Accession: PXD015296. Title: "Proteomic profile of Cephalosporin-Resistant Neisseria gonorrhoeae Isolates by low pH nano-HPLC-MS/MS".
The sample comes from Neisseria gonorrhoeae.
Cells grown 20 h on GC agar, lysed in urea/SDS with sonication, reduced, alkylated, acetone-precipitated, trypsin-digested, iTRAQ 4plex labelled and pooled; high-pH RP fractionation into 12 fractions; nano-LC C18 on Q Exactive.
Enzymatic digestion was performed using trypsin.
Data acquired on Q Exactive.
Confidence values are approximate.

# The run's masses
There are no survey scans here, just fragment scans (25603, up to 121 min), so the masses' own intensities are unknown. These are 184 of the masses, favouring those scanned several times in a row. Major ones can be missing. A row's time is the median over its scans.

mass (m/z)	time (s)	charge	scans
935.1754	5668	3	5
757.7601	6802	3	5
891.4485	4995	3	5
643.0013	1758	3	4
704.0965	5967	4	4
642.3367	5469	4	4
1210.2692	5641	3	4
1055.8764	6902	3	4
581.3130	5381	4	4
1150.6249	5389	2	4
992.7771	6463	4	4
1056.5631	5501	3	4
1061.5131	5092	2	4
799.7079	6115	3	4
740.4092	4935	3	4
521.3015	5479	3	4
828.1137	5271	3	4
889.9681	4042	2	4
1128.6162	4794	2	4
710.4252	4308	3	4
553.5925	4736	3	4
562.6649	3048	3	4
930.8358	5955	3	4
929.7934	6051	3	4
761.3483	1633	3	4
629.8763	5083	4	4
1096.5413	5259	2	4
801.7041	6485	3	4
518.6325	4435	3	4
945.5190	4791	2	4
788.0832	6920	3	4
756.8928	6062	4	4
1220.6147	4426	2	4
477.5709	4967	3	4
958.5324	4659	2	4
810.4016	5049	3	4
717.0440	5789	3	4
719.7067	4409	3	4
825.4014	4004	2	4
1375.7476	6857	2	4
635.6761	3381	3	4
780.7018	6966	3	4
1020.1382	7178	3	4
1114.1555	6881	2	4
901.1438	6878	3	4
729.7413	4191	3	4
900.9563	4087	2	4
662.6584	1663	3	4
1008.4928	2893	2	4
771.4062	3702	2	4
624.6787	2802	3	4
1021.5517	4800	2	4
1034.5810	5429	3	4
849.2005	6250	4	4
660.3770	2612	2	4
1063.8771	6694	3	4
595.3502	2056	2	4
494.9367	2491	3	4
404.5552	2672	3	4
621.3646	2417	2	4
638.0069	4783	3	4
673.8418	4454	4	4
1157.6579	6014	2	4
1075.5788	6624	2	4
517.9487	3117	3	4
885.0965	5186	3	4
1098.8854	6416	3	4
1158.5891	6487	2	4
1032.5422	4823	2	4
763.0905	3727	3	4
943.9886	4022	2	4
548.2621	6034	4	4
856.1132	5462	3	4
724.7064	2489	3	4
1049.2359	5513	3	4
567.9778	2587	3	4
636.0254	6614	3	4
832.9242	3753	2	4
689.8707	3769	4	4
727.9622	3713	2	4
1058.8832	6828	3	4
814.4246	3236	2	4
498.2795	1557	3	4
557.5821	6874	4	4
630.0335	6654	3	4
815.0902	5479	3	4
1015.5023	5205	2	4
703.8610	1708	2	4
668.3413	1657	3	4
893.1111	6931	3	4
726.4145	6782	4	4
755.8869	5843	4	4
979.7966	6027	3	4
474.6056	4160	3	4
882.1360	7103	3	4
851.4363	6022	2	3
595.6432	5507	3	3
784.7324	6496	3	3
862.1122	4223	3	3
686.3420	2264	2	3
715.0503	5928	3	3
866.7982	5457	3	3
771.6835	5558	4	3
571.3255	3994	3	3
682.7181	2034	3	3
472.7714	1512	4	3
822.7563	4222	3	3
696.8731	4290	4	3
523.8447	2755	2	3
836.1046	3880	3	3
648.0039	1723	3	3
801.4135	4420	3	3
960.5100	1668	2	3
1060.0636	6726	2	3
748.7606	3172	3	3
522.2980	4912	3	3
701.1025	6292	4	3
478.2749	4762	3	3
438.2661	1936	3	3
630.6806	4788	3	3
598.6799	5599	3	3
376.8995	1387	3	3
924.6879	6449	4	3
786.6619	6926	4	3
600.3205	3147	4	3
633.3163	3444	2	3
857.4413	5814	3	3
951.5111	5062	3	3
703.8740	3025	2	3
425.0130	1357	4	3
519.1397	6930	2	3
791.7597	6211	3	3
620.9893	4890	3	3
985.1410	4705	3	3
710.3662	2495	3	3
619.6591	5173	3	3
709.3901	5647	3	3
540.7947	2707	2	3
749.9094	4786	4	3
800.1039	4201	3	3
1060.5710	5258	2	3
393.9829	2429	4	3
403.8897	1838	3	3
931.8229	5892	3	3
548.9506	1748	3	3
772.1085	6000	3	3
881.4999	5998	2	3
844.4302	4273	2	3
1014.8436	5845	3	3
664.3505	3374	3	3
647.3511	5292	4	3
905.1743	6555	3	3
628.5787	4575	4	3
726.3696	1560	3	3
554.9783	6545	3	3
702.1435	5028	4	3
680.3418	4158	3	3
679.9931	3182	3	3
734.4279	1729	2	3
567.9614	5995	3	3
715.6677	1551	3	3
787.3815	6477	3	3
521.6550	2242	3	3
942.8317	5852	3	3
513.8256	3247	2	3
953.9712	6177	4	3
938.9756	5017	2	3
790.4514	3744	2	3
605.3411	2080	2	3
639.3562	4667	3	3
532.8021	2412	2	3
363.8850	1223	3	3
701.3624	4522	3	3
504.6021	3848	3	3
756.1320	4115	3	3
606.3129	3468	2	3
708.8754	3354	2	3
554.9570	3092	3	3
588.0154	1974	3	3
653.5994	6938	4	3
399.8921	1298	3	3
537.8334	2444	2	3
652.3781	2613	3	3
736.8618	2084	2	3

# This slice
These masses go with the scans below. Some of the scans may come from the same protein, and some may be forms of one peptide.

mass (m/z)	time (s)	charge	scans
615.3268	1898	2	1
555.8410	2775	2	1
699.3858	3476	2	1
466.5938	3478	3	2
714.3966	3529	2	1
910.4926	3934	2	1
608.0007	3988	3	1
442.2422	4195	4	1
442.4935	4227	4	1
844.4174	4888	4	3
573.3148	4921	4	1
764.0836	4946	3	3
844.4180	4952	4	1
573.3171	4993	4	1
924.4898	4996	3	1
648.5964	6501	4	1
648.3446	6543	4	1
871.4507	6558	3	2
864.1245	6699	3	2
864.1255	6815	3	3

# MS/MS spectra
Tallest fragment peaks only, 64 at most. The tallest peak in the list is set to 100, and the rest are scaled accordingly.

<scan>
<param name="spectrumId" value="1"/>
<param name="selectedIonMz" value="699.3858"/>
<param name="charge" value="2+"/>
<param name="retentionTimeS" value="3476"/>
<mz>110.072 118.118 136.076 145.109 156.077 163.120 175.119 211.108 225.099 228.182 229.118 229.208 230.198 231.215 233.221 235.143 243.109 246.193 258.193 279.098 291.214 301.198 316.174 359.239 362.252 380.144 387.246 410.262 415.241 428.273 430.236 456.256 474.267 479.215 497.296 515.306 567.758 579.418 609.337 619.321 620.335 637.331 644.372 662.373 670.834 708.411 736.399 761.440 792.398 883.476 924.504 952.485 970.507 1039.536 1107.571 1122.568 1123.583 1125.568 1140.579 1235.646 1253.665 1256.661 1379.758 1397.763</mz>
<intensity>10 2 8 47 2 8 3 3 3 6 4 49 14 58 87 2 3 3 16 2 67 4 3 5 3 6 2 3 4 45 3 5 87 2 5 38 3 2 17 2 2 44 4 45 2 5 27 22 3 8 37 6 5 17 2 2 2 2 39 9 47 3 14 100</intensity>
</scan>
Identified fragments: y_1 (291.214), y_2 (428.273), y_3 (515.306), y_4 (662.373), y_5 (761.440), y_6 (924.504), y_7 (1039.536), y_8 (1140.579), b_1 (258.193), b_2 (359.239), b_3 (474.267), b_4 (637.331), b_5 (736.399), b_7 (970.507), y_2-H2O (410.262), y_3-H2O (497.296), y_8-H2O (1122.568), b_3-H2O (456.256), b_4-H2O (619.321), b_7-H2O (952.485), a_1 (230.198), a_4 (609.337), parent (1397.763), int SH (225.099), int DY (279.098), int TDY (380.144), int TDYV (479.215), immonium H (110.072), immonium Y (136.076), cleaved tag (145.109)
Peptide call: [iTRAQ4plex]-LTDYVFSHK[iTRAQ4plex]
Confidence: 0.99
Other possibilities: none in contention
Source protein: TrfA (ESCNG_190009, D5K9I6)

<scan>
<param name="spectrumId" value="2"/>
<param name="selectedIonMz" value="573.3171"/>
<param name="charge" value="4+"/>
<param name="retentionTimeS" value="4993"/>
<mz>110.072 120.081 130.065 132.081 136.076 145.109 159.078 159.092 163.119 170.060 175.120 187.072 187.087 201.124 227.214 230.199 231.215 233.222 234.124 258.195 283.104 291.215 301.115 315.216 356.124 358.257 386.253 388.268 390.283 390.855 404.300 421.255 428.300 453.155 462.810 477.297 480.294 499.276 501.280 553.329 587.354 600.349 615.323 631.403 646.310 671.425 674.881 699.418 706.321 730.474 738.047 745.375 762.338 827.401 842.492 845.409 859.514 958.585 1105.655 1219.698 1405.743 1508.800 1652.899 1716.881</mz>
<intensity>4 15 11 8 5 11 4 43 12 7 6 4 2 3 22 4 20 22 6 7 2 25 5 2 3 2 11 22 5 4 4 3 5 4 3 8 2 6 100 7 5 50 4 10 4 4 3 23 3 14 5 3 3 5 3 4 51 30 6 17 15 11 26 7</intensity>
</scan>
Identified fragments: y_1 (291.215), y_2 (388.268), y_4 (631.403), y_5 (730.474), y_6 (859.514), y_7 (958.585), y_8 (1105.655), y_8++ (553.329), y_9 (1219.698), b_1 (258.195), b_2 (315.216), b_3 (386.253), b_4 (501.280), b_5 (600.349), b_6 (699.418), y_6-NH3 (842.492), y_6-H2O++ (421.255), a_1 (230.199), a_3 (358.257), a_6 (671.425), int AD-CO (159.078), int AD (187.072), int GEN-H2O (283.104), int GEN (301.115), immonium F (120.081), immonium W (159.092), cleaved tag (145.109)
Peptide call: [iTRAQ4plex]-IGADVVWGENFVEVSRPK[iTRAQ4plex]
Confidence: 0.99
Other possibilities: none in contention
Source protein: 3-phosphoshikimate 1-carboxyvinyltransferase (aroA, Q5F889)

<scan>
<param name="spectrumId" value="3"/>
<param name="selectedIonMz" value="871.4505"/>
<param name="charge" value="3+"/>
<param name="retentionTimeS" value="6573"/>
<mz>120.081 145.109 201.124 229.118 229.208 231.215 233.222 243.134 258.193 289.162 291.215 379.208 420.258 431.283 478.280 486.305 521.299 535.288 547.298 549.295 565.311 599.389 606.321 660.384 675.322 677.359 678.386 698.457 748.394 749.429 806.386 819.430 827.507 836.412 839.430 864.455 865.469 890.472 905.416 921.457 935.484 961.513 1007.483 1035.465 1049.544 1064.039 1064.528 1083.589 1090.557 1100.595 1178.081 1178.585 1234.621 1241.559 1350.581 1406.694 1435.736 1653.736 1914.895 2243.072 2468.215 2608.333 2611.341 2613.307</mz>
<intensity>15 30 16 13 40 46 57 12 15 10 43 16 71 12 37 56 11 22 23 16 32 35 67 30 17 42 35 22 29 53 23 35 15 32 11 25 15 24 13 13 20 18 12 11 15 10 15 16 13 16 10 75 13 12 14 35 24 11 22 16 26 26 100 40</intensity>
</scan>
Identified fragments: y_1 (291.215), y_2 (420.258), y_3 (549.295), y_4 (606.321), y_6 (836.412), y_7 (935.484), y_8 (1064.528), y_16 (1914.895), y_17++ (1007.483), y_20++ (1178.081), b_1 (258.193), b_3 (486.305), b_4 (599.389), b_5 (698.457), b_6 (827.507), b_9 (1100.595), b_12 (1435.736), cleaved tag (145.109)
Peptide call: [iTRAQ4plex]-LIDLVEESGIAEIEVTEGEEK[iTRAQ4plex] with a sodium ion in place of a proton (+21.982 Da); the site is not settled
Confidence: 0.90
Other possibilities: none in contention
Source protein: Biotin carboxyl carrier protein of acetyl-CoA carboxylase (accB, A0A1D3GD91)

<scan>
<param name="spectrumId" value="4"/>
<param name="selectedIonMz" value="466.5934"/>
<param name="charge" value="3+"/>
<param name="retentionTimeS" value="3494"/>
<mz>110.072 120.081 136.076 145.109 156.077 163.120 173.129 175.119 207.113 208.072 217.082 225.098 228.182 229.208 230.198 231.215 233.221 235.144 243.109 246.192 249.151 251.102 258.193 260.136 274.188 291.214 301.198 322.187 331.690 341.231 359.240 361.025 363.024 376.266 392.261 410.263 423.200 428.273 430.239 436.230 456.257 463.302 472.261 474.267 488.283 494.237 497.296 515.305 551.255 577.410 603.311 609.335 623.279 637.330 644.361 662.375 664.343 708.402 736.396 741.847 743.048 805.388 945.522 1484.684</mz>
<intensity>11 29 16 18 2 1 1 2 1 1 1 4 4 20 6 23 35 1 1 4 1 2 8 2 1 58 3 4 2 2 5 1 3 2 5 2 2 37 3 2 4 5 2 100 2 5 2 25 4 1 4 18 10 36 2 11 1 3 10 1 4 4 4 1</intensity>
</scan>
The same neutral mass as scan 1, in a different charge state and at about the same time. The peaks in common include scan 1's b_2, b_3, b_4, b_5, y_1, y_2, y_3 and y_4.
Identified fragments: y_1 (291.214), y_2 (428.273), y_3 (515.305), y_4 (662.375), y_4++ (331.690), b_1 (258.193), b_2 (359.240), b_3 (474.267), b_4 (637.330), b_5 (736.396), y_1-NH3 (274.188), y_2-H2O (410.263), y_3-H2O (497.296), y_3-H2O++ (249.151), y_4-H2O (644.361), b_2-H2O (341.231), b_3-H2O (456.257), a_1 (230.198), a_4 (609.335), a_5 (708.402), int TD (217.082), int SH (225.098), immonium H (110.072), immonium F (120.081), immonium Y (136.076), cleaved tag (145.109)
Peptide call: [iTRAQ4plex]-LTDYVFSHK[iTRAQ4plex]
Confidence: 0.99
Other possibilities: none in contention
Source protein: TrfA (ESCNG_190009, D5K9I6)

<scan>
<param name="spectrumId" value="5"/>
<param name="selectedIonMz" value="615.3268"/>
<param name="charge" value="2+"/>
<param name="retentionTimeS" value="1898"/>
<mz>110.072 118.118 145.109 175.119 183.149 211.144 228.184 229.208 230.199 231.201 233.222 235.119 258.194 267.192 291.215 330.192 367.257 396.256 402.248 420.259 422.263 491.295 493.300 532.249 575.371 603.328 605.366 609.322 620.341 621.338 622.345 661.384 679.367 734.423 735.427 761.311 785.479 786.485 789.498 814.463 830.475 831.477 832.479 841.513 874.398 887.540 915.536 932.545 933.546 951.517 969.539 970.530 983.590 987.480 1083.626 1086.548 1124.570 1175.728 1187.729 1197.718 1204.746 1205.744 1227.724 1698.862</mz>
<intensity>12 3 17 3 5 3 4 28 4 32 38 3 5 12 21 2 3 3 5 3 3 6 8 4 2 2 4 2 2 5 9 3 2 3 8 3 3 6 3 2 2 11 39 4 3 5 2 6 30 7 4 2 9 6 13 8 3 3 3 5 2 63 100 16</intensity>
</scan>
Identified fragments: no assignments
Peptide call: unassigned

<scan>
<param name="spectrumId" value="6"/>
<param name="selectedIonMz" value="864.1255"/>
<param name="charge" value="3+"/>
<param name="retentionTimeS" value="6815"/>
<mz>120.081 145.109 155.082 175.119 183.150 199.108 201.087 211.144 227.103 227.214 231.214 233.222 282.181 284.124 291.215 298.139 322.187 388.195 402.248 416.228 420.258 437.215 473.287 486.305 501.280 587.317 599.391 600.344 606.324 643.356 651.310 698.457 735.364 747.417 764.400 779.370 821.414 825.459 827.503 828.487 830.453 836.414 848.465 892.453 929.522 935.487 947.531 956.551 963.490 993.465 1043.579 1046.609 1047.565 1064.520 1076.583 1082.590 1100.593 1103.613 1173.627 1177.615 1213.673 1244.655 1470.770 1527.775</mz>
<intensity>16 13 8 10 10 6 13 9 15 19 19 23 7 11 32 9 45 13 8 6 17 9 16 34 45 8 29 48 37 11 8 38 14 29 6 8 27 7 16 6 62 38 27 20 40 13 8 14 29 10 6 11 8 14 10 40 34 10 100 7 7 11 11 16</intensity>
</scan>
Compared with scan 3, this peptide measures about 21.97 Da lighter. Recurring here: that scan's b_6, b_9, y_1, y_2, y_4, y_6, y_7 and y_8.
Identified fragments: y_1 (291.215), y_2 (420.258), y_4 (606.324), y_5 (735.364), y_6 (836.414), y_7 (935.487), y_8 (1064.520), y_9 (1177.615), b_3 (486.305), b_4 (599.391), b_5 (698.457), b_6 (827.503), b_7 (956.551), b_8 (1043.579), b_9 (1100.593), b_10 (1213.673), y_2-H2O (402.248), b_9-H2O (1082.590), cleaved tag (145.109)
Peptide call: [iTRAQ4plex]-LIDLVEESGIAEIEVTEGEEK[iTRAQ4plex]
Confidence: 0.99
Other possibilities: none in contention
Source protein: Biotin carboxyl carrier protein of acetyl-CoA carboxylase (accB, A0A1D3GD91)

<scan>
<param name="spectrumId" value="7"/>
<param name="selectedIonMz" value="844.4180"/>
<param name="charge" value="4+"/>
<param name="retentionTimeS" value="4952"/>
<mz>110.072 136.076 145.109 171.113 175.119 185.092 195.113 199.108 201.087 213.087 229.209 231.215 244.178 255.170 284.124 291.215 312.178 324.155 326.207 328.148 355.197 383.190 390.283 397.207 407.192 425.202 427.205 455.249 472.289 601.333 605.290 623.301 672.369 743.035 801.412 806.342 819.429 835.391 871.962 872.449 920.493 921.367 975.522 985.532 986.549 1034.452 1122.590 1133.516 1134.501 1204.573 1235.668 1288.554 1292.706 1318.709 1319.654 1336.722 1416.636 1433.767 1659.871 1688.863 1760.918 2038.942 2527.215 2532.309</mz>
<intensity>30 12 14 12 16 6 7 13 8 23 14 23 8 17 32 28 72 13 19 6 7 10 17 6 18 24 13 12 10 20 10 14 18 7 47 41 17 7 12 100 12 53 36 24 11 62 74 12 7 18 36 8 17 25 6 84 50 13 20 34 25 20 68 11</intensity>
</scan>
Identified fragments: y_1 (175.119), y_2 (312.178), y_3 (427.205), y_6 (806.342), y_7 (921.367), y_8 (1034.452), y_9 (1133.516), y_12 (1416.636), y_18 (2038.942), b_1 (244.178), b_3 (472.289), b_4 (601.333), b_5 (672.369), b_6 (801.412), b_7 (872.449), b_8 (985.532), b_9 (1122.590), b_10 (1235.668), b_11 (1336.722), b_12 (1433.767), b_14 (1659.871), b_15 (1760.918), b_11-H2O (1318.709), b_15-H2O++ (871.962), int AV (171.113), int PD-CO (185.092), int PP (195.113), int TP (199.108), int EA (201.087), int PD (213.087), int PDA (284.124), int PPE (324.155), int PET (328.148), int PDAV (383.190), int TPTP (397.207), int TPPE (425.202), int PPETPT (623.301), immonium H (110.072), immonium Y (136.076), cleaved tag (145.109)
Peptide call: [iTRAQ4plex]-VVEEAEAIHITPPETPTPDAVIDTYDDHR
Confidence: 0.99
Other possibilities: none in contention
Source protein: 3-phosphoshikimate 1-carboxyvinyltransferase (aroA, Q5F889)

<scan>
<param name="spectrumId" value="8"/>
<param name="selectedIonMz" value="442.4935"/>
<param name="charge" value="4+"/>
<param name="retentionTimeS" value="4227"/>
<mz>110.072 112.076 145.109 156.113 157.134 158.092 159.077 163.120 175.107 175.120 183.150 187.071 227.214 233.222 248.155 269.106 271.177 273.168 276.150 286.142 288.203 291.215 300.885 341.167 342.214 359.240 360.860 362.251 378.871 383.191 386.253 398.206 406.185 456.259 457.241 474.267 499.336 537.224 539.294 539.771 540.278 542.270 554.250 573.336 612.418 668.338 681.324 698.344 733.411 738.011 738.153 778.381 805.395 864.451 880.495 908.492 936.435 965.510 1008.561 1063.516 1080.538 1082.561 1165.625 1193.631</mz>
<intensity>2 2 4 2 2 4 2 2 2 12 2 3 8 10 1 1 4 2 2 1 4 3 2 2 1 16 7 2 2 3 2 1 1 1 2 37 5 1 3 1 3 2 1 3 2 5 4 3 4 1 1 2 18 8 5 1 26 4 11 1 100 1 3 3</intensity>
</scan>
Identified fragments: y_1 (175.120), y_2 (288.203), y_3 (359.240), y_4 (474.267), y_5 (573.336), b_1 (276.150), b_5++ (398.206), b_6 (908.492), b_7 (965.510), b_8 (1080.538), b_9 (1193.631), y_1-NH3 (158.092), y_2-NH3 (271.177), y_3-NH3 (342.214), y_4-H2O (456.259), y_4-NH3 (457.241), b_4-NH3 (681.324), b_4-NH3++ (341.167), b_5-NH3 (778.381), b_8-NH3 (1063.516), a_1 (248.155), a_6 (880.495), a_9 (1165.625), int DA-CO (159.077), int DA (187.071), int IGD (286.142), int PIGD (383.191), immonium H (110.072), cleaved tag (145.109)
Peptide call: [iTRAQ4plex]-MHERPIGDLVDALR picked at isotope +1
Confidence: 0.99
Other possibilities: none in contention
Source protein: 3-phosphoshikimate 1-carboxyvinyltransferase (aroA, Q5F889)

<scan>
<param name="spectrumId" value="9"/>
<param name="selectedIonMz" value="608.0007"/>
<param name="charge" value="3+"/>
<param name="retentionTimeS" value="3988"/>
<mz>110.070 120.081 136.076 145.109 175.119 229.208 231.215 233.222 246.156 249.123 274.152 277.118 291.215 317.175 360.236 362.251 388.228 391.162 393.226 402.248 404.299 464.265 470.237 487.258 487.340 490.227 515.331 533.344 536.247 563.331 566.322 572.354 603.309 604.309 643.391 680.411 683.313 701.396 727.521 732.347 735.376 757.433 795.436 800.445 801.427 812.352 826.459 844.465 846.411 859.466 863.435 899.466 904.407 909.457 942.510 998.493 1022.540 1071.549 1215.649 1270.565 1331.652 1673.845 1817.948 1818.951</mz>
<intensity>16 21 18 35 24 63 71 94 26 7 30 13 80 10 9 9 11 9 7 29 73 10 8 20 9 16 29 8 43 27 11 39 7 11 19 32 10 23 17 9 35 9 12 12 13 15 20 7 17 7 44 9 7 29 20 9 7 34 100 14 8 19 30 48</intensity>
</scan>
Identified fragments: y_1 (175.119), y_2 (246.156), y_3 (393.226), y_4 (464.265), y_5 (563.331), y_7 (735.376), y_8 (863.435), b_3 (402.248), b_4 (515.331), b_5 (572.354), b_6 (643.391), b_7 (757.433), b_8 (844.465), y_8-NH3 (846.411), b_8-H2O (826.459), a_4 (487.340), immonium F (120.081), cleaved tag (145.109)
Peptide call: [iTRAQ4plex]-VTGIGANSIQGDVAFAR picked at isotope +2
Confidence: 0.99
Other possibilities: none in contention
Source protein: 3-phosphoshikimate 1-carboxyvinyltransferase (aroA, Q5F889)

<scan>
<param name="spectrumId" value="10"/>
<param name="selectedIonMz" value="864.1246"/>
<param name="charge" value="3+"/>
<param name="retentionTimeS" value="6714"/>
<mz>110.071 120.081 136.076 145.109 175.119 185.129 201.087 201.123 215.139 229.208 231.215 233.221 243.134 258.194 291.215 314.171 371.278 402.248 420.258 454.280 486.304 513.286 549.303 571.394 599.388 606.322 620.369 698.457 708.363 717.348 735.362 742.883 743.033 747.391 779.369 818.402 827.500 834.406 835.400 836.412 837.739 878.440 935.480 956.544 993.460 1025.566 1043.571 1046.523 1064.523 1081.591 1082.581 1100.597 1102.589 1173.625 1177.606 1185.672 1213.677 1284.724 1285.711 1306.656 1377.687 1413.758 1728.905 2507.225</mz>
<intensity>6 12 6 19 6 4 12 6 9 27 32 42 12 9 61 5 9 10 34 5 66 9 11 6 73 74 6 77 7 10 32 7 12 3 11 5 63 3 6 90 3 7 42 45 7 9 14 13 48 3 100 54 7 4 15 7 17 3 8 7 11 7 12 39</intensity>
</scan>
Same precursor as scan 6, but 2 min earlier. The peaks in common include that scan's y_1, y_2, y_4, y_5, y_6, y_7, y_8 and y_9.
Identified fragments: y_1 (291.215), y_2 (420.258), y_3 (549.303), y_4 (606.322), y_5 (735.362), y_6 (836.412), y_7 (935.480), y_8 (1064.523), y_9 (1177.606), y_10 (1306.656), y_11 (1377.687), b_1 (258.194), b_2 (371.278), b_3 (486.304), b_4 (599.388), b_5 (698.457), b_6 (827.500), b_7 (956.544), b_8 (1043.571), b_9 (1100.597), b_10 (1213.677), b_11 (1284.724), b_12 (1413.758), y_2-H2O (402.248), y_5-H2O (717.348), y_6-H2O (818.402), b_8-H2O (1025.566), b_9-H2O (1082.581), a_4 (571.394), int IA (185.129), int AE (201.087), int VT (201.123), int EI-CO (215.139), int EI (243.134), int IAE (314.171), cleaved tag (145.109)
Peptide call: [iTRAQ4plex]-LIDLVEESGIAEIEVTEGEEK[iTRAQ4plex]
Confidence: 0.99
Other possibilities: none in contention
Source protein: Biotin carboxyl carrier protein of acetyl-CoA carboxylase (accB, A0A1D3GD91)

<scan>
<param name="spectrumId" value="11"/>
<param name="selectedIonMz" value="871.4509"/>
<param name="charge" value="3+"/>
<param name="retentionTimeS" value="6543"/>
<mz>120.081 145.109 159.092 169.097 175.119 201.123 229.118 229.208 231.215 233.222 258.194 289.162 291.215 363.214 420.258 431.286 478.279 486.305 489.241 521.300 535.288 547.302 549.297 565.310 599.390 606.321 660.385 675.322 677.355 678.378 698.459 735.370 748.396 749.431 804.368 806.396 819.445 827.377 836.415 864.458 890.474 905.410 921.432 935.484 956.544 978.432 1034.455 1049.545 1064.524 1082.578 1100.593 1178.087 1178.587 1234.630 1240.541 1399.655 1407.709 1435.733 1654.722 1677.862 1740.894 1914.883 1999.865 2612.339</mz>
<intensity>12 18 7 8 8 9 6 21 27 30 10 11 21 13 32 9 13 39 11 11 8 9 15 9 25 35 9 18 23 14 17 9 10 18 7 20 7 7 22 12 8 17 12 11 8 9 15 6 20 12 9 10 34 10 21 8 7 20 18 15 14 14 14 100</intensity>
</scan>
Identified fragments: no assignments
Peptide call: none found

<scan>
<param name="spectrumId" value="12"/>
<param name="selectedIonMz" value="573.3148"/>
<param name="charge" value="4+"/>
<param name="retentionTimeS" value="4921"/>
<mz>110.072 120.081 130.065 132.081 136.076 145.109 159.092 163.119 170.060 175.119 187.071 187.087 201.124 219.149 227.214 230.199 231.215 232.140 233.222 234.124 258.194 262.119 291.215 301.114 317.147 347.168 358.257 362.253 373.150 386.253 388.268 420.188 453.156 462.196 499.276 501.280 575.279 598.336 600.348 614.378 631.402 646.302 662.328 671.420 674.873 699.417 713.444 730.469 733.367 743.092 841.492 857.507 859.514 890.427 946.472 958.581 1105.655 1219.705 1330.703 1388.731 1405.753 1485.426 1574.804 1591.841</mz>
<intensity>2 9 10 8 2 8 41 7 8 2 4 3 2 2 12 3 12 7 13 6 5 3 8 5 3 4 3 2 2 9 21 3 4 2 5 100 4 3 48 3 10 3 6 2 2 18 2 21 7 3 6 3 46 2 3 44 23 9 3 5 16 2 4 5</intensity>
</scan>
Same precursor as scan 2. Shared peaks include that scan's y_1, y_2, y_4, y_5, y_6, y_7, y_8 and y_9.
Identified fragments: y_1 (291.215), y_2 (388.268), y_4 (631.402), y_5 (730.469), y_6 (859.514), y_7 (958.581), y_8 (1105.655), y_9 (1219.705), y_10++ (674.873), y_11 (1405.753), y_12 (1591.841), b_1 (258.194), b_3 (386.253), b_4 (501.280), b_5 (600.348), b_6 (699.417), y_4-NH3 (614.378), y_5-NH3 (713.444), y_11-NH3 (1388.731), y_12-NH3 (1574.804), a_1 (230.199), a_3 (358.257), a_6 (671.420), int AD (187.071), int NF-CO (234.124), int NF (262.119), int GEN (301.114), int WGE (373.150), immonium F (120.081), immonium W (159.092), cleaved tag (145.109)
Peptide call: [iTRAQ4plex]-IGADVVWGENFVEVSRPK[iTRAQ4plex]
Confidence: 0.99
Other possibilities: none in contention
Source protein: 3-phosphoshikimate 1-carboxyvinyltransferase (aroA, Q5F889)

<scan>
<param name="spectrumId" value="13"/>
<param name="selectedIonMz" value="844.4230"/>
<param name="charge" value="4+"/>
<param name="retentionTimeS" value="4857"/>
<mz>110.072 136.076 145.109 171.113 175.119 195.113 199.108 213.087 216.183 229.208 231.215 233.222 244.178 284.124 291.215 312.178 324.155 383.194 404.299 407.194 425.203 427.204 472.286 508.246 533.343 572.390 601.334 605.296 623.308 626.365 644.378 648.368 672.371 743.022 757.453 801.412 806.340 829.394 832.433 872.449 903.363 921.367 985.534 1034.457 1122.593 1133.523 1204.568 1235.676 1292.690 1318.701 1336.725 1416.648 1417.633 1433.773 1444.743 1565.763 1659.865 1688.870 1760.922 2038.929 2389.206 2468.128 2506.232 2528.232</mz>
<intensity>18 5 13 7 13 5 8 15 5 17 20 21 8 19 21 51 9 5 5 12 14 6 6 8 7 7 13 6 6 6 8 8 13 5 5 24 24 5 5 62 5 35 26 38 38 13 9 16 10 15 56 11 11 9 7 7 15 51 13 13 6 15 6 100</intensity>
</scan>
Same precursor as scan 7, but 2 min earlier. Shared peaks include that scan's y_2, y_3, y_6, y_7, y_8, y_9, y_12 and y_18.
Identified fragments: y_1 (175.119), y_2 (312.178), y_3 (427.204), y_6 (806.340), y_7 (921.367), y_8 (1034.457), y_9 (1133.523), y_10 (1204.568), y_12 (1416.648), y_18 (2038.929), b_1 (244.178), b_3 (472.286), b_4 (601.334), b_5 (672.371), b_6 (801.412), b_7 (872.449), b_8 (985.534), b_9 (1122.593), b_10 (1235.676), b_11 (1336.725), b_12 (1433.773), b_14 (1659.865), b_15 (1760.922), y_7-H2O (903.363), b_11-H2O (1318.701), a_1 (216.183), a_5 (644.378), int AV (171.113), int PP (195.113), int TP (199.108), int PD (213.087), int PDA (284.124), int PPE (324.155), int PDAV (383.194), int TPPE (425.203), int PPETPT (623.308), immonium H (110.072), immonium Y (136.076), cleaved tag (145.109)
Peptide call: [iTRAQ4plex]-VVEEAEAIHITPPETPTPDAVIDTYDDHR
Confidence: 0.90
Other possibilities: none in contention
Source protein: 3-phosphoshikimate 1-carboxyvinyltransferase (aroA, Q5F889)

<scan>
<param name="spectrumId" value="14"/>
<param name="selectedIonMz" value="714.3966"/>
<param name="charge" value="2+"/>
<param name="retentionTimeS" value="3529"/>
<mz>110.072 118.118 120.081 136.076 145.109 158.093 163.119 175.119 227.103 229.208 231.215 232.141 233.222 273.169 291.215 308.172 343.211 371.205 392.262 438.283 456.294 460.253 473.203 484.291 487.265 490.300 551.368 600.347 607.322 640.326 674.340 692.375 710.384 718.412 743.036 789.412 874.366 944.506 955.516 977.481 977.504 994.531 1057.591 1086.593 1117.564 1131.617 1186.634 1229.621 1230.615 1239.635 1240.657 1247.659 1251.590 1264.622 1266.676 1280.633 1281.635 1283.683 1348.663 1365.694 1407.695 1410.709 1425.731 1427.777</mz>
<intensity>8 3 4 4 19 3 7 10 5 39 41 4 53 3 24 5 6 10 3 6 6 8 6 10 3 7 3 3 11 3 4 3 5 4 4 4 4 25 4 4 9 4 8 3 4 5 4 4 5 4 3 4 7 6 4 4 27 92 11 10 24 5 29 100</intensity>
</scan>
Identified fragments: y_1 (175.119), y_4 (490.300), y_6 (718.412), y_8 (944.506), y_9 (1057.591), y_10 (1186.634), b_2 (371.205), b_3 (484.291), b_5 (710.384), y_1-NH3 (158.093), b_5-H2O (692.375), a_2 (343.211), a_3 (456.294), cleaved tag (145.109)
Peptide call: [iTRAQ4plex]-PELPEVETTLR
Confidence: 0.90
Other possibilities: none in contention
Source protein: Formamidopyrimidine-DNA glycosylase (mutM, Q5F8Z9)

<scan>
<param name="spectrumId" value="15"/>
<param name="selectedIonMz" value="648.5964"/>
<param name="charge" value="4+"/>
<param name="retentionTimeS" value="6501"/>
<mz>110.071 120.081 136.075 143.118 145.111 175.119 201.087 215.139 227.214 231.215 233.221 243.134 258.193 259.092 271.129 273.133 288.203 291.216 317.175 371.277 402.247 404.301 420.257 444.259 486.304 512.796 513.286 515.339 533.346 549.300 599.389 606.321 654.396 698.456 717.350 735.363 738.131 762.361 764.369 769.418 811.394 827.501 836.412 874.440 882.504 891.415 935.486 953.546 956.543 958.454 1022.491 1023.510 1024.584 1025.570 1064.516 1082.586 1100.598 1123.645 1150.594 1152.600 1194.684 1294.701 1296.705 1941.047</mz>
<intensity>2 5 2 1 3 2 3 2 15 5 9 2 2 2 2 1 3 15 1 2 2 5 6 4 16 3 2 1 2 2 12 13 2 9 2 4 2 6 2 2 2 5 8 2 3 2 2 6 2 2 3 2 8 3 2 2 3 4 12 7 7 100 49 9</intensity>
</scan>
Identified fragments: y_1 (291.216), y_2 (420.257), y_3 (549.300), y_4 (606.321), y_5 (735.363), y_6 (836.412), y_7 (935.486), y_8 (1064.516), b_1 (258.193), b_2 (371.277), b_3 (486.304), b_4 (599.389), b_5 (698.456), b_6 (827.501), b_7 (956.543), b_9 (1100.598), y_2-H2O (402.247), y_5-H2O (717.350), b_8-H2O (1025.570), b_9-H2O (1082.586), cleaved tag (145.111)
Peptide call: [iTRAQ4plex]-LIDLVEESGIAEIEVTEGEEK[iTRAQ4plex] picked at isotope +1
Confidence: 0.99
Other possibilities: none in contention
Source protein: Biotin carboxyl carrier protein of acetyl-CoA carboxylase (accB, A0A1D3GD91)

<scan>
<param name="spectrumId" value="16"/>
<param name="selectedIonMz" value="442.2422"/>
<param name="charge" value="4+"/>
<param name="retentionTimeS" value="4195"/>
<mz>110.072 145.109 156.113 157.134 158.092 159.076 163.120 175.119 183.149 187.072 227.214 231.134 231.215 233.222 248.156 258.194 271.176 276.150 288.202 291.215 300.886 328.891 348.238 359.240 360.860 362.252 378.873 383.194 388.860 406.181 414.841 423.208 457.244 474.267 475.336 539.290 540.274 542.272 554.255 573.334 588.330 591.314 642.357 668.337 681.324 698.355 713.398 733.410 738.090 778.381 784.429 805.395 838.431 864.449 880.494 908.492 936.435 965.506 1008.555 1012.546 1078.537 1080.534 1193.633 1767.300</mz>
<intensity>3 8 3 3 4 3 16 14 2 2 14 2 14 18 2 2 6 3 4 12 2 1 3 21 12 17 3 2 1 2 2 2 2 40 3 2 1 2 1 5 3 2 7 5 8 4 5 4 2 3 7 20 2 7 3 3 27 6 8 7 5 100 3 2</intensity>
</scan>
Identified fragments: y_1 (175.119), y_2 (288.202), y_3 (359.240), y_4 (474.267), y_5 (573.334), b_1 (276.150), b_4 (698.355), b_6 (908.492), b_7 (965.506), b_8 (1080.534), b_9 (1193.633), y_1-NH3 (158.092), y_2-NH3 (271.176), y_4-NH3 (457.244), y_7-NH3 (784.429), b_4-NH3 (681.324), b_5-NH3 (778.381), a_1 (248.156), a_6 (880.494), int DA-CO (159.076), int DA (187.072), int PIGD (383.194), int HER (423.208), immonium H (110.072), cleaved tag (145.109)
Peptide call: [iTRAQ4plex]-MHERPIGDLVDALR
Confidence: 0.99
Other possibilities: none in contention
Source protein: 3-phosphoshikimate 1-carboxyvinyltransferase (aroA, Q5F889)

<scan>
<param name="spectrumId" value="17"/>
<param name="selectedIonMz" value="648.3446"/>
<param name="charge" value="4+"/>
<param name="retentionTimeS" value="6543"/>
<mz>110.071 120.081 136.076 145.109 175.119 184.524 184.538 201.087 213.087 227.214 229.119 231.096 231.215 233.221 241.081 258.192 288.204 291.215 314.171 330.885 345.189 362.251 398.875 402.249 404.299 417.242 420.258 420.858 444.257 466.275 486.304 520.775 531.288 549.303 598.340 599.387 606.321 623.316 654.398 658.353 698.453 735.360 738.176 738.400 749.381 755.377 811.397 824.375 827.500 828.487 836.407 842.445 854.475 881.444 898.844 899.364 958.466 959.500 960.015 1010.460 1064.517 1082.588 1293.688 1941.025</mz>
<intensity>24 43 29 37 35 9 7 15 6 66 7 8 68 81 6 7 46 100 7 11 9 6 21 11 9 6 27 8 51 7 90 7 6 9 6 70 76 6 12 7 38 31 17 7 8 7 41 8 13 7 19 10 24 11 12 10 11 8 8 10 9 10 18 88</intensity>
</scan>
Same neutral mass as scan 10, in a different charge state, but 3 min earlier. Shared peaks include scan 10's b_6, y_1, y_2, y_3, y_4, y_5, y_6 and y_8.
Identified fragments: y_1 (291.215), y_2 (420.258), y_3 (549.303), y_4 (606.321), y_5 (735.360), y_6 (836.407), y_8 (1064.517), b_1 (258.192), b_3 (486.304), b_4 (599.387), b_5 (698.453), b_6 (827.500), y_2-H2O (402.249), y_3-H2O (531.288), b_9-H2O (1082.588), int IAE (314.171), cleaved tag (145.109)
Peptide call: [iTRAQ4plex]-LIDLVEESGIAEIEVTEGEEK[iTRAQ4plex]
Confidence: 0.99
Other possibilities: none in contention
Source protein: Biotin carboxyl carrier protein of acetyl-CoA carboxylase (accB, A0A1D3GD91)

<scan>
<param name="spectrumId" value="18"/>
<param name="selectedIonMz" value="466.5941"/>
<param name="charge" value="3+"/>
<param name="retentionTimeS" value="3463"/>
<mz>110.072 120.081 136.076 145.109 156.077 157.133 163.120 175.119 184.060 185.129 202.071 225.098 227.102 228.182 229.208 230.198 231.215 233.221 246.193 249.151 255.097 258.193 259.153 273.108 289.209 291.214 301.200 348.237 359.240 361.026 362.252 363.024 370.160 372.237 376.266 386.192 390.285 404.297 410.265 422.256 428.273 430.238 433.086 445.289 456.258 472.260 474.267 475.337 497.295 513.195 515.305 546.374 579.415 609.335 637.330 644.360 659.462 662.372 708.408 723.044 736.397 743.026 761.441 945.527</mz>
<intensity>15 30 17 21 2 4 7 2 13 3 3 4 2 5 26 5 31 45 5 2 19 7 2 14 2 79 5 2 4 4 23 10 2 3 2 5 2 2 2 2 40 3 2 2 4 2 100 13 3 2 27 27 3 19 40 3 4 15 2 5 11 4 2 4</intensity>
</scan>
Same precursor as scan 4. Recurring here: scan 4's b_2, b_3, b_4, b_5, y_1, y_2, y_3 and y_4.
Identified fragments: y_1 (291.214), y_2 (428.273), y_3 (515.305), y_4 (662.372), y_5 (761.441), b_1 (258.193), b_2 (359.240), b_3 (474.267), b_4 (637.330), b_5 (736.397), y_2-H2O (410.265), y_3-H2O (497.295), y_3-H2O++ (249.151), y_4-H2O (644.360), b_3-H2O (456.258), a_1 (230.198), a_4 (609.335), a_5 (708.408), int SH (225.098), immonium H (110.072), immonium F (120.081), immonium Y (136.076), cleaved tag (145.109)
Peptide call: [iTRAQ4plex]-LTDYVFSHK[iTRAQ4plex]
Confidence: 0.99
Other possibilities: none in contention
Source protein: TrfA (ESCNG_190009, D5K9I6)

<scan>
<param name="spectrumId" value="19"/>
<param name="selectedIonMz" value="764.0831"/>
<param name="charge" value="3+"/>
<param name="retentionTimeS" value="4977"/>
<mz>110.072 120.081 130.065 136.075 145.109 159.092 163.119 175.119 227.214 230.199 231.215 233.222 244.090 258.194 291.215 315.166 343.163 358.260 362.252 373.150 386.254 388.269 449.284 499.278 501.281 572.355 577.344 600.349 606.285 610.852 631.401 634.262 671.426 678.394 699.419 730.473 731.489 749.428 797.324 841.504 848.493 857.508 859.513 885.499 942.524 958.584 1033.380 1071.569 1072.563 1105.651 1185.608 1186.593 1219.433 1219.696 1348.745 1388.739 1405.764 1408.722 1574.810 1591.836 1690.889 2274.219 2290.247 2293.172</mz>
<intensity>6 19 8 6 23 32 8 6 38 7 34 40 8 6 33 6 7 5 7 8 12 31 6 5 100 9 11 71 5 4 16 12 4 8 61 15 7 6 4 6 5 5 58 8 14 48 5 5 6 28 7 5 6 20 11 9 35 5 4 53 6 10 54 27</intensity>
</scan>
The same neutral mass as scan 12, at another charge. The peaks in common include that scan's y_4, y_5, y_6, y_7, y_8, y_9, y_11 and y_12.
Identified fragments: y_1 (291.215), y_2 (388.269), y_4 (631.401), y_5 (730.473), y_6 (859.513), y_7 (958.584), y_8 (1105.651), y_9 (1219.696), y_10 (1348.745), y_11 (1405.764), y_12 (1591.836), b_1 (258.194), b_3 (386.254), b_4 (501.281), b_5 (600.349), b_6 (699.419), b_7 (885.499), b_8 (942.524), b_9 (1071.569), b_10 (1185.608), y_6-H2O (841.504), y_11-NH3 (1388.739), y_12-NH3 (1574.810), a_1 (230.199), a_3 (358.260), a_5 (572.355), a_6 (671.426), a_7 (857.508), parent (2290.247), int GADV (343.163), int WGE (373.150), immonium F (120.081), immonium W (159.092), cleaved tag (145.109)
Peptide call: [iTRAQ4plex]-IGADVVWGENFVEVSRPK[iTRAQ4plex]
Confidence: 0.99
Other possibilities: none in contention
Source protein: 3-phosphoshikimate 1-carboxyvinyltransferase (aroA, Q5F889)

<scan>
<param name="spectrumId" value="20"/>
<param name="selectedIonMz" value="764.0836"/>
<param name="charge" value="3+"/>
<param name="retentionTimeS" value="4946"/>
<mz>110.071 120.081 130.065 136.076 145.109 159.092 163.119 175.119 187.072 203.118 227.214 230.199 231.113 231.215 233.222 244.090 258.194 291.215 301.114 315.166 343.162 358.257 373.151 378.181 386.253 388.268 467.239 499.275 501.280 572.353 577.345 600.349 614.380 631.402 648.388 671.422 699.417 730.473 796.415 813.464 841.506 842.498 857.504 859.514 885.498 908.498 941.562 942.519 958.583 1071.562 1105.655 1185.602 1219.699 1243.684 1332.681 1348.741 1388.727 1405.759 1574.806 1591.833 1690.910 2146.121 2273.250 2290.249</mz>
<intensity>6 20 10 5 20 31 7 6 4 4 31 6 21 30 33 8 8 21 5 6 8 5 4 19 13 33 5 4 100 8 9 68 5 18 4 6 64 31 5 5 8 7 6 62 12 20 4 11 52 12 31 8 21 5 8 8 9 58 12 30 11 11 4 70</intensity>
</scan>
Same neutral mass as scan 12, in a different charge state and at about the same time. Shared peaks include that scan's y_4, y_5, y_6, y_7, y_8, y_9, y_11 and y_12.
Identified fragments: y_1 (291.215), y_2 (388.268), y_4 (631.402), y_5 (730.473), y_6 (859.514), y_7 (958.583), y_8 (1105.655), y_9 (1219.699), y_10 (1348.741), y_11 (1405.759), y_12 (1591.833), y_12++ (796.415), y_13 (1690.910), b_1 (258.194), b_3 (386.253), b_4 (501.280), b_5 (600.349), b_6 (699.417), b_7 (885.498), b_8 (942.519), b_9 (1071.562), b_10 (1185.602), b_11 (1332.681), y_4-NH3 (614.380), y_6-H2O (841.506), y_7-NH3 (941.562), y_11-NH3 (1388.727), y_12-NH3 (1574.806), a_1 (230.199), a_3 (358.257), a_5 (572.353), a_6 (671.422), a_7 (857.504), parent (2290.249), int AD (187.072), int GEN (301.114), int GADV (343.162), int WGE (373.151), immonium F (120.081), immonium W (159.092), cleaved tag (145.109)
Peptide call: [iTRAQ4plex]-IGADVVWGENFVEVSRPK[iTRAQ4plex]
Confidence: 0.99
Other possibilities: none in contention
Source protein: 3-phosphoshikimate 1-carboxyvinyltransferase (aroA, Q5F889)

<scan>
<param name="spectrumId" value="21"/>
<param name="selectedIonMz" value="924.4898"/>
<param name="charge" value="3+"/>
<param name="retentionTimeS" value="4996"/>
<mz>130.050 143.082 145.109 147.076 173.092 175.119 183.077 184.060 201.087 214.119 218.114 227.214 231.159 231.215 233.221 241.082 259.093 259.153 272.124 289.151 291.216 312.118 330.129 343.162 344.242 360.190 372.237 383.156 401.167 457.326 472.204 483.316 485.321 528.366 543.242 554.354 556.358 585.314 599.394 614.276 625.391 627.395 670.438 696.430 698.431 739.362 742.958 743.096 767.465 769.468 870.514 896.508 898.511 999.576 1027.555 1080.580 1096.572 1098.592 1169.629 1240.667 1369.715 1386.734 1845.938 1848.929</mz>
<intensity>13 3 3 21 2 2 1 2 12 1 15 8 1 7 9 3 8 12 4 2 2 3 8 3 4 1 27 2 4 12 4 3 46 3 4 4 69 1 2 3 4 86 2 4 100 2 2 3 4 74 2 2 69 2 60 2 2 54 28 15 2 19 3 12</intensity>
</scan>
Identified fragments: no assignments
Peptide call: not identified

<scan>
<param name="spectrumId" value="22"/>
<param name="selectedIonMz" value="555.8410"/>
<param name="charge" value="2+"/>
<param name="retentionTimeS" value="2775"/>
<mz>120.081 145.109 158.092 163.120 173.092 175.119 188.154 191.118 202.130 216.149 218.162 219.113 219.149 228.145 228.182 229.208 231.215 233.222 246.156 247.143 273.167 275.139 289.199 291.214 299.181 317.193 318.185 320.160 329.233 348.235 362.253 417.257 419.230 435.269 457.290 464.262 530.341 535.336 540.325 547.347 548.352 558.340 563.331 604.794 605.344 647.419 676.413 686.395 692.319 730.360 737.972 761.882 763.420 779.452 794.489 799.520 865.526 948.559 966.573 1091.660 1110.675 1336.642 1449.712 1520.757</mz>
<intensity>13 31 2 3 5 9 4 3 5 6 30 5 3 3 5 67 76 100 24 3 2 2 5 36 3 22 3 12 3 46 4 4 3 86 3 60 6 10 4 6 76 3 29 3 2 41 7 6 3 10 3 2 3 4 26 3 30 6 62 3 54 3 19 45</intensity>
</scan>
Identified fragments: y_1 (291.214), y_2 (348.235), y_3 (435.269), y_4 (548.352), y_5 (647.419), y_6 (794.489), y_7 (865.526), b_1 (246.156), b_2 (317.193), b_3 (464.262), b_4 (563.331), b_5 (676.413), y_3-H2O (417.257), y_4-H2O (530.341), b_2-H2O (299.181), a_1 (218.162), a_2 (289.199), a_4 (535.336), parent (1110.675), int AF-CO (191.118), int AF (219.113), int FV-CO (219.149), int FV (247.143), immonium F (120.081), cleaved tag (145.109)
Peptide call: [iTRAQ4plex]-TAFVLSGK[iTRAQ4plex]
Confidence: 0.99
Other possibilities: none in contention
Source protein: TrfA (ESCNG_190009, D5K9I6)

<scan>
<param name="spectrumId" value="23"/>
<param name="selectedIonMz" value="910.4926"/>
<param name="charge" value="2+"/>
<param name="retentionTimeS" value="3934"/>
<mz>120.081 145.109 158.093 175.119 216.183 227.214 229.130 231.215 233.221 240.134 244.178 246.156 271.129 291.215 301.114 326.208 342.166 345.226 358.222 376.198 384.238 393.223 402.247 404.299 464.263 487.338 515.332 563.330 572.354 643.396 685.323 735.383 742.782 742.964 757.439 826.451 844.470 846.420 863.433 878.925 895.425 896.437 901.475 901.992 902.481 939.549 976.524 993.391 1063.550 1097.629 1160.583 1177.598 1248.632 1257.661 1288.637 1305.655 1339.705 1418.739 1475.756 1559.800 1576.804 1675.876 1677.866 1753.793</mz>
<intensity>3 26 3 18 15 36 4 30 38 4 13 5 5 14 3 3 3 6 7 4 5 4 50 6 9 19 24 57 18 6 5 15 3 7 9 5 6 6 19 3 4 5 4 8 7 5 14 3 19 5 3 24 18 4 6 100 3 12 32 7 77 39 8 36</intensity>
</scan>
Identified fragments: y_1 (175.119), y_2 (246.156), y_3 (393.223), y_4 (464.263), y_5 (563.330), y_7 (735.383), y_8 (863.433), y_9 (976.524), y_10 (1063.550), y_11 (1177.598), y_12 (1248.632), y_13 (1305.655), y_14 (1418.739), y_15 (1475.756), y_16 (1576.804), b_1 (244.178), b_2 (345.226), b_3 (402.247), b_4 (515.332), b_5 (572.354), b_6 (643.396), b_7 (757.439), b_8 (844.470), b_12 (1257.661), y_1-NH3 (158.093), y_2-NH3 (229.130), y_3-NH3 (376.198), y_8-NH3 (846.420), y_11-NH3 (1160.583), y_13-NH3 (1288.637), y_16-NH3 (1559.800), b_3-H2O (384.238), b_8-H2O (826.451), b_9-H2O (939.549), b_13-NH3 (1339.705), a_1 (216.183), a_4 (487.338), parent-NH3++ (901.992), int QGD (301.114), immonium F (120.081), cleaved tag (145.109)
Peptide call: [iTRAQ4plex]-VTGIGANSIQGDVAFAR
Confidence: 0.99
Other possibilities: none in contention
Source protein: 3-phosphoshikimate 1-carboxyvinyltransferase (aroA, Q5F889)

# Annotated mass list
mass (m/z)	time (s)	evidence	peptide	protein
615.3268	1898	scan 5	unknown	-
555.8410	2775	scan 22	[iTRAQ4plex]-TAFVLSGK[iTRAQ4plex]	TrfA (D5K9I6)
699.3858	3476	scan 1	[iTRAQ4plex]-LTDYVFSHK[iTRAQ4plex]	TrfA (D5K9I6)
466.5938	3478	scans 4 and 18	[iTRAQ4plex]-LTDYVFSHK[iTRAQ4plex]	TrfA (D5K9I6)
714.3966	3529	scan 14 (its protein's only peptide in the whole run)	[iTRAQ4plex]-PELPEVETTLR	mutM (rests on one peptide)
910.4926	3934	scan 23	[iTRAQ4plex]-VTGIGANSIQGDVAFAR	aroA
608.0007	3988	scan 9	[iTRAQ4plex]-VTGIGANSIQGDVAFAR picked at isotope +2	aroA
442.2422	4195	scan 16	[iTRAQ4plex]-MHERPIGDLVDALR	aroA
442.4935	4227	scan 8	[iTRAQ4plex]-MHERPIGDLVDALR picked at isotope +1	aroA
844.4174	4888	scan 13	[iTRAQ4plex]-VVEEAEAIHITPPETPTPDAVIDTYDDHR	aroA
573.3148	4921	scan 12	[iTRAQ4plex]-IGADVVWGENFVEVSRPK[iTRAQ4plex]	aroA
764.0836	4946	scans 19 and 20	[iTRAQ4plex]-IGADVVWGENFVEVSRPK[iTRAQ4plex]	aroA
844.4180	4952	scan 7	[iTRAQ4plex]-VVEEAEAIHITPPETPTPDAVIDTYDDHR	aroA
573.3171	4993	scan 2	[iTRAQ4plex]-IGADVVWGENFVEVSRPK[iTRAQ4plex]	aroA
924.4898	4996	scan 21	unknown	-
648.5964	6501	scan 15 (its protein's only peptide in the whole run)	[iTRAQ4plex]-LIDLVEESGIAEIEVTEGEEK[iTRAQ4plex] picked at isotope +1	accB (rests on one peptide)
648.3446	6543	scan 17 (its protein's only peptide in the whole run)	[iTRAQ4plex]-LIDLVEESGIAEIEVTEGEEK[iTRAQ4plex]	accB (rests on one peptide)
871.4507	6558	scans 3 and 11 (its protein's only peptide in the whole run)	[iTRAQ4plex]-LIDLVEESGIAEIEVTEGEEK[iTRAQ4plex] with a sodium ion in place of a proton (+21.982 Da) (unlocalised)	accB (rests on one peptide)
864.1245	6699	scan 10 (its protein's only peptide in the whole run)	[iTRAQ4plex]-LIDLVEESGIAEIEVTEGEEK[iTRAQ4plex]	accB (rests on one peptide)
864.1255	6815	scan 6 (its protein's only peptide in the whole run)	[iTRAQ4plex]-LIDLVEESGIAEIEVTEGEEK[iTRAQ4plex]	accB (rests on one peptide)

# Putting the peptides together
- Scans 1, 4, 18 and 22: 2 peptides of TrfA (ESCNG_190009, D5K9I6). These scans cover residues 227-235 and 280-287 of its 292 residues.
- Scans 2, 7, 8, 9, 12, 13, 16, 19, 20 and 23: 4 peptides of 3-phosphoshikimate 1-carboxyvinyltransferase (aroA, Q5F889). These scans cover residues 120-133, 263-279, 284-301 and 363-391 of its 433 residues.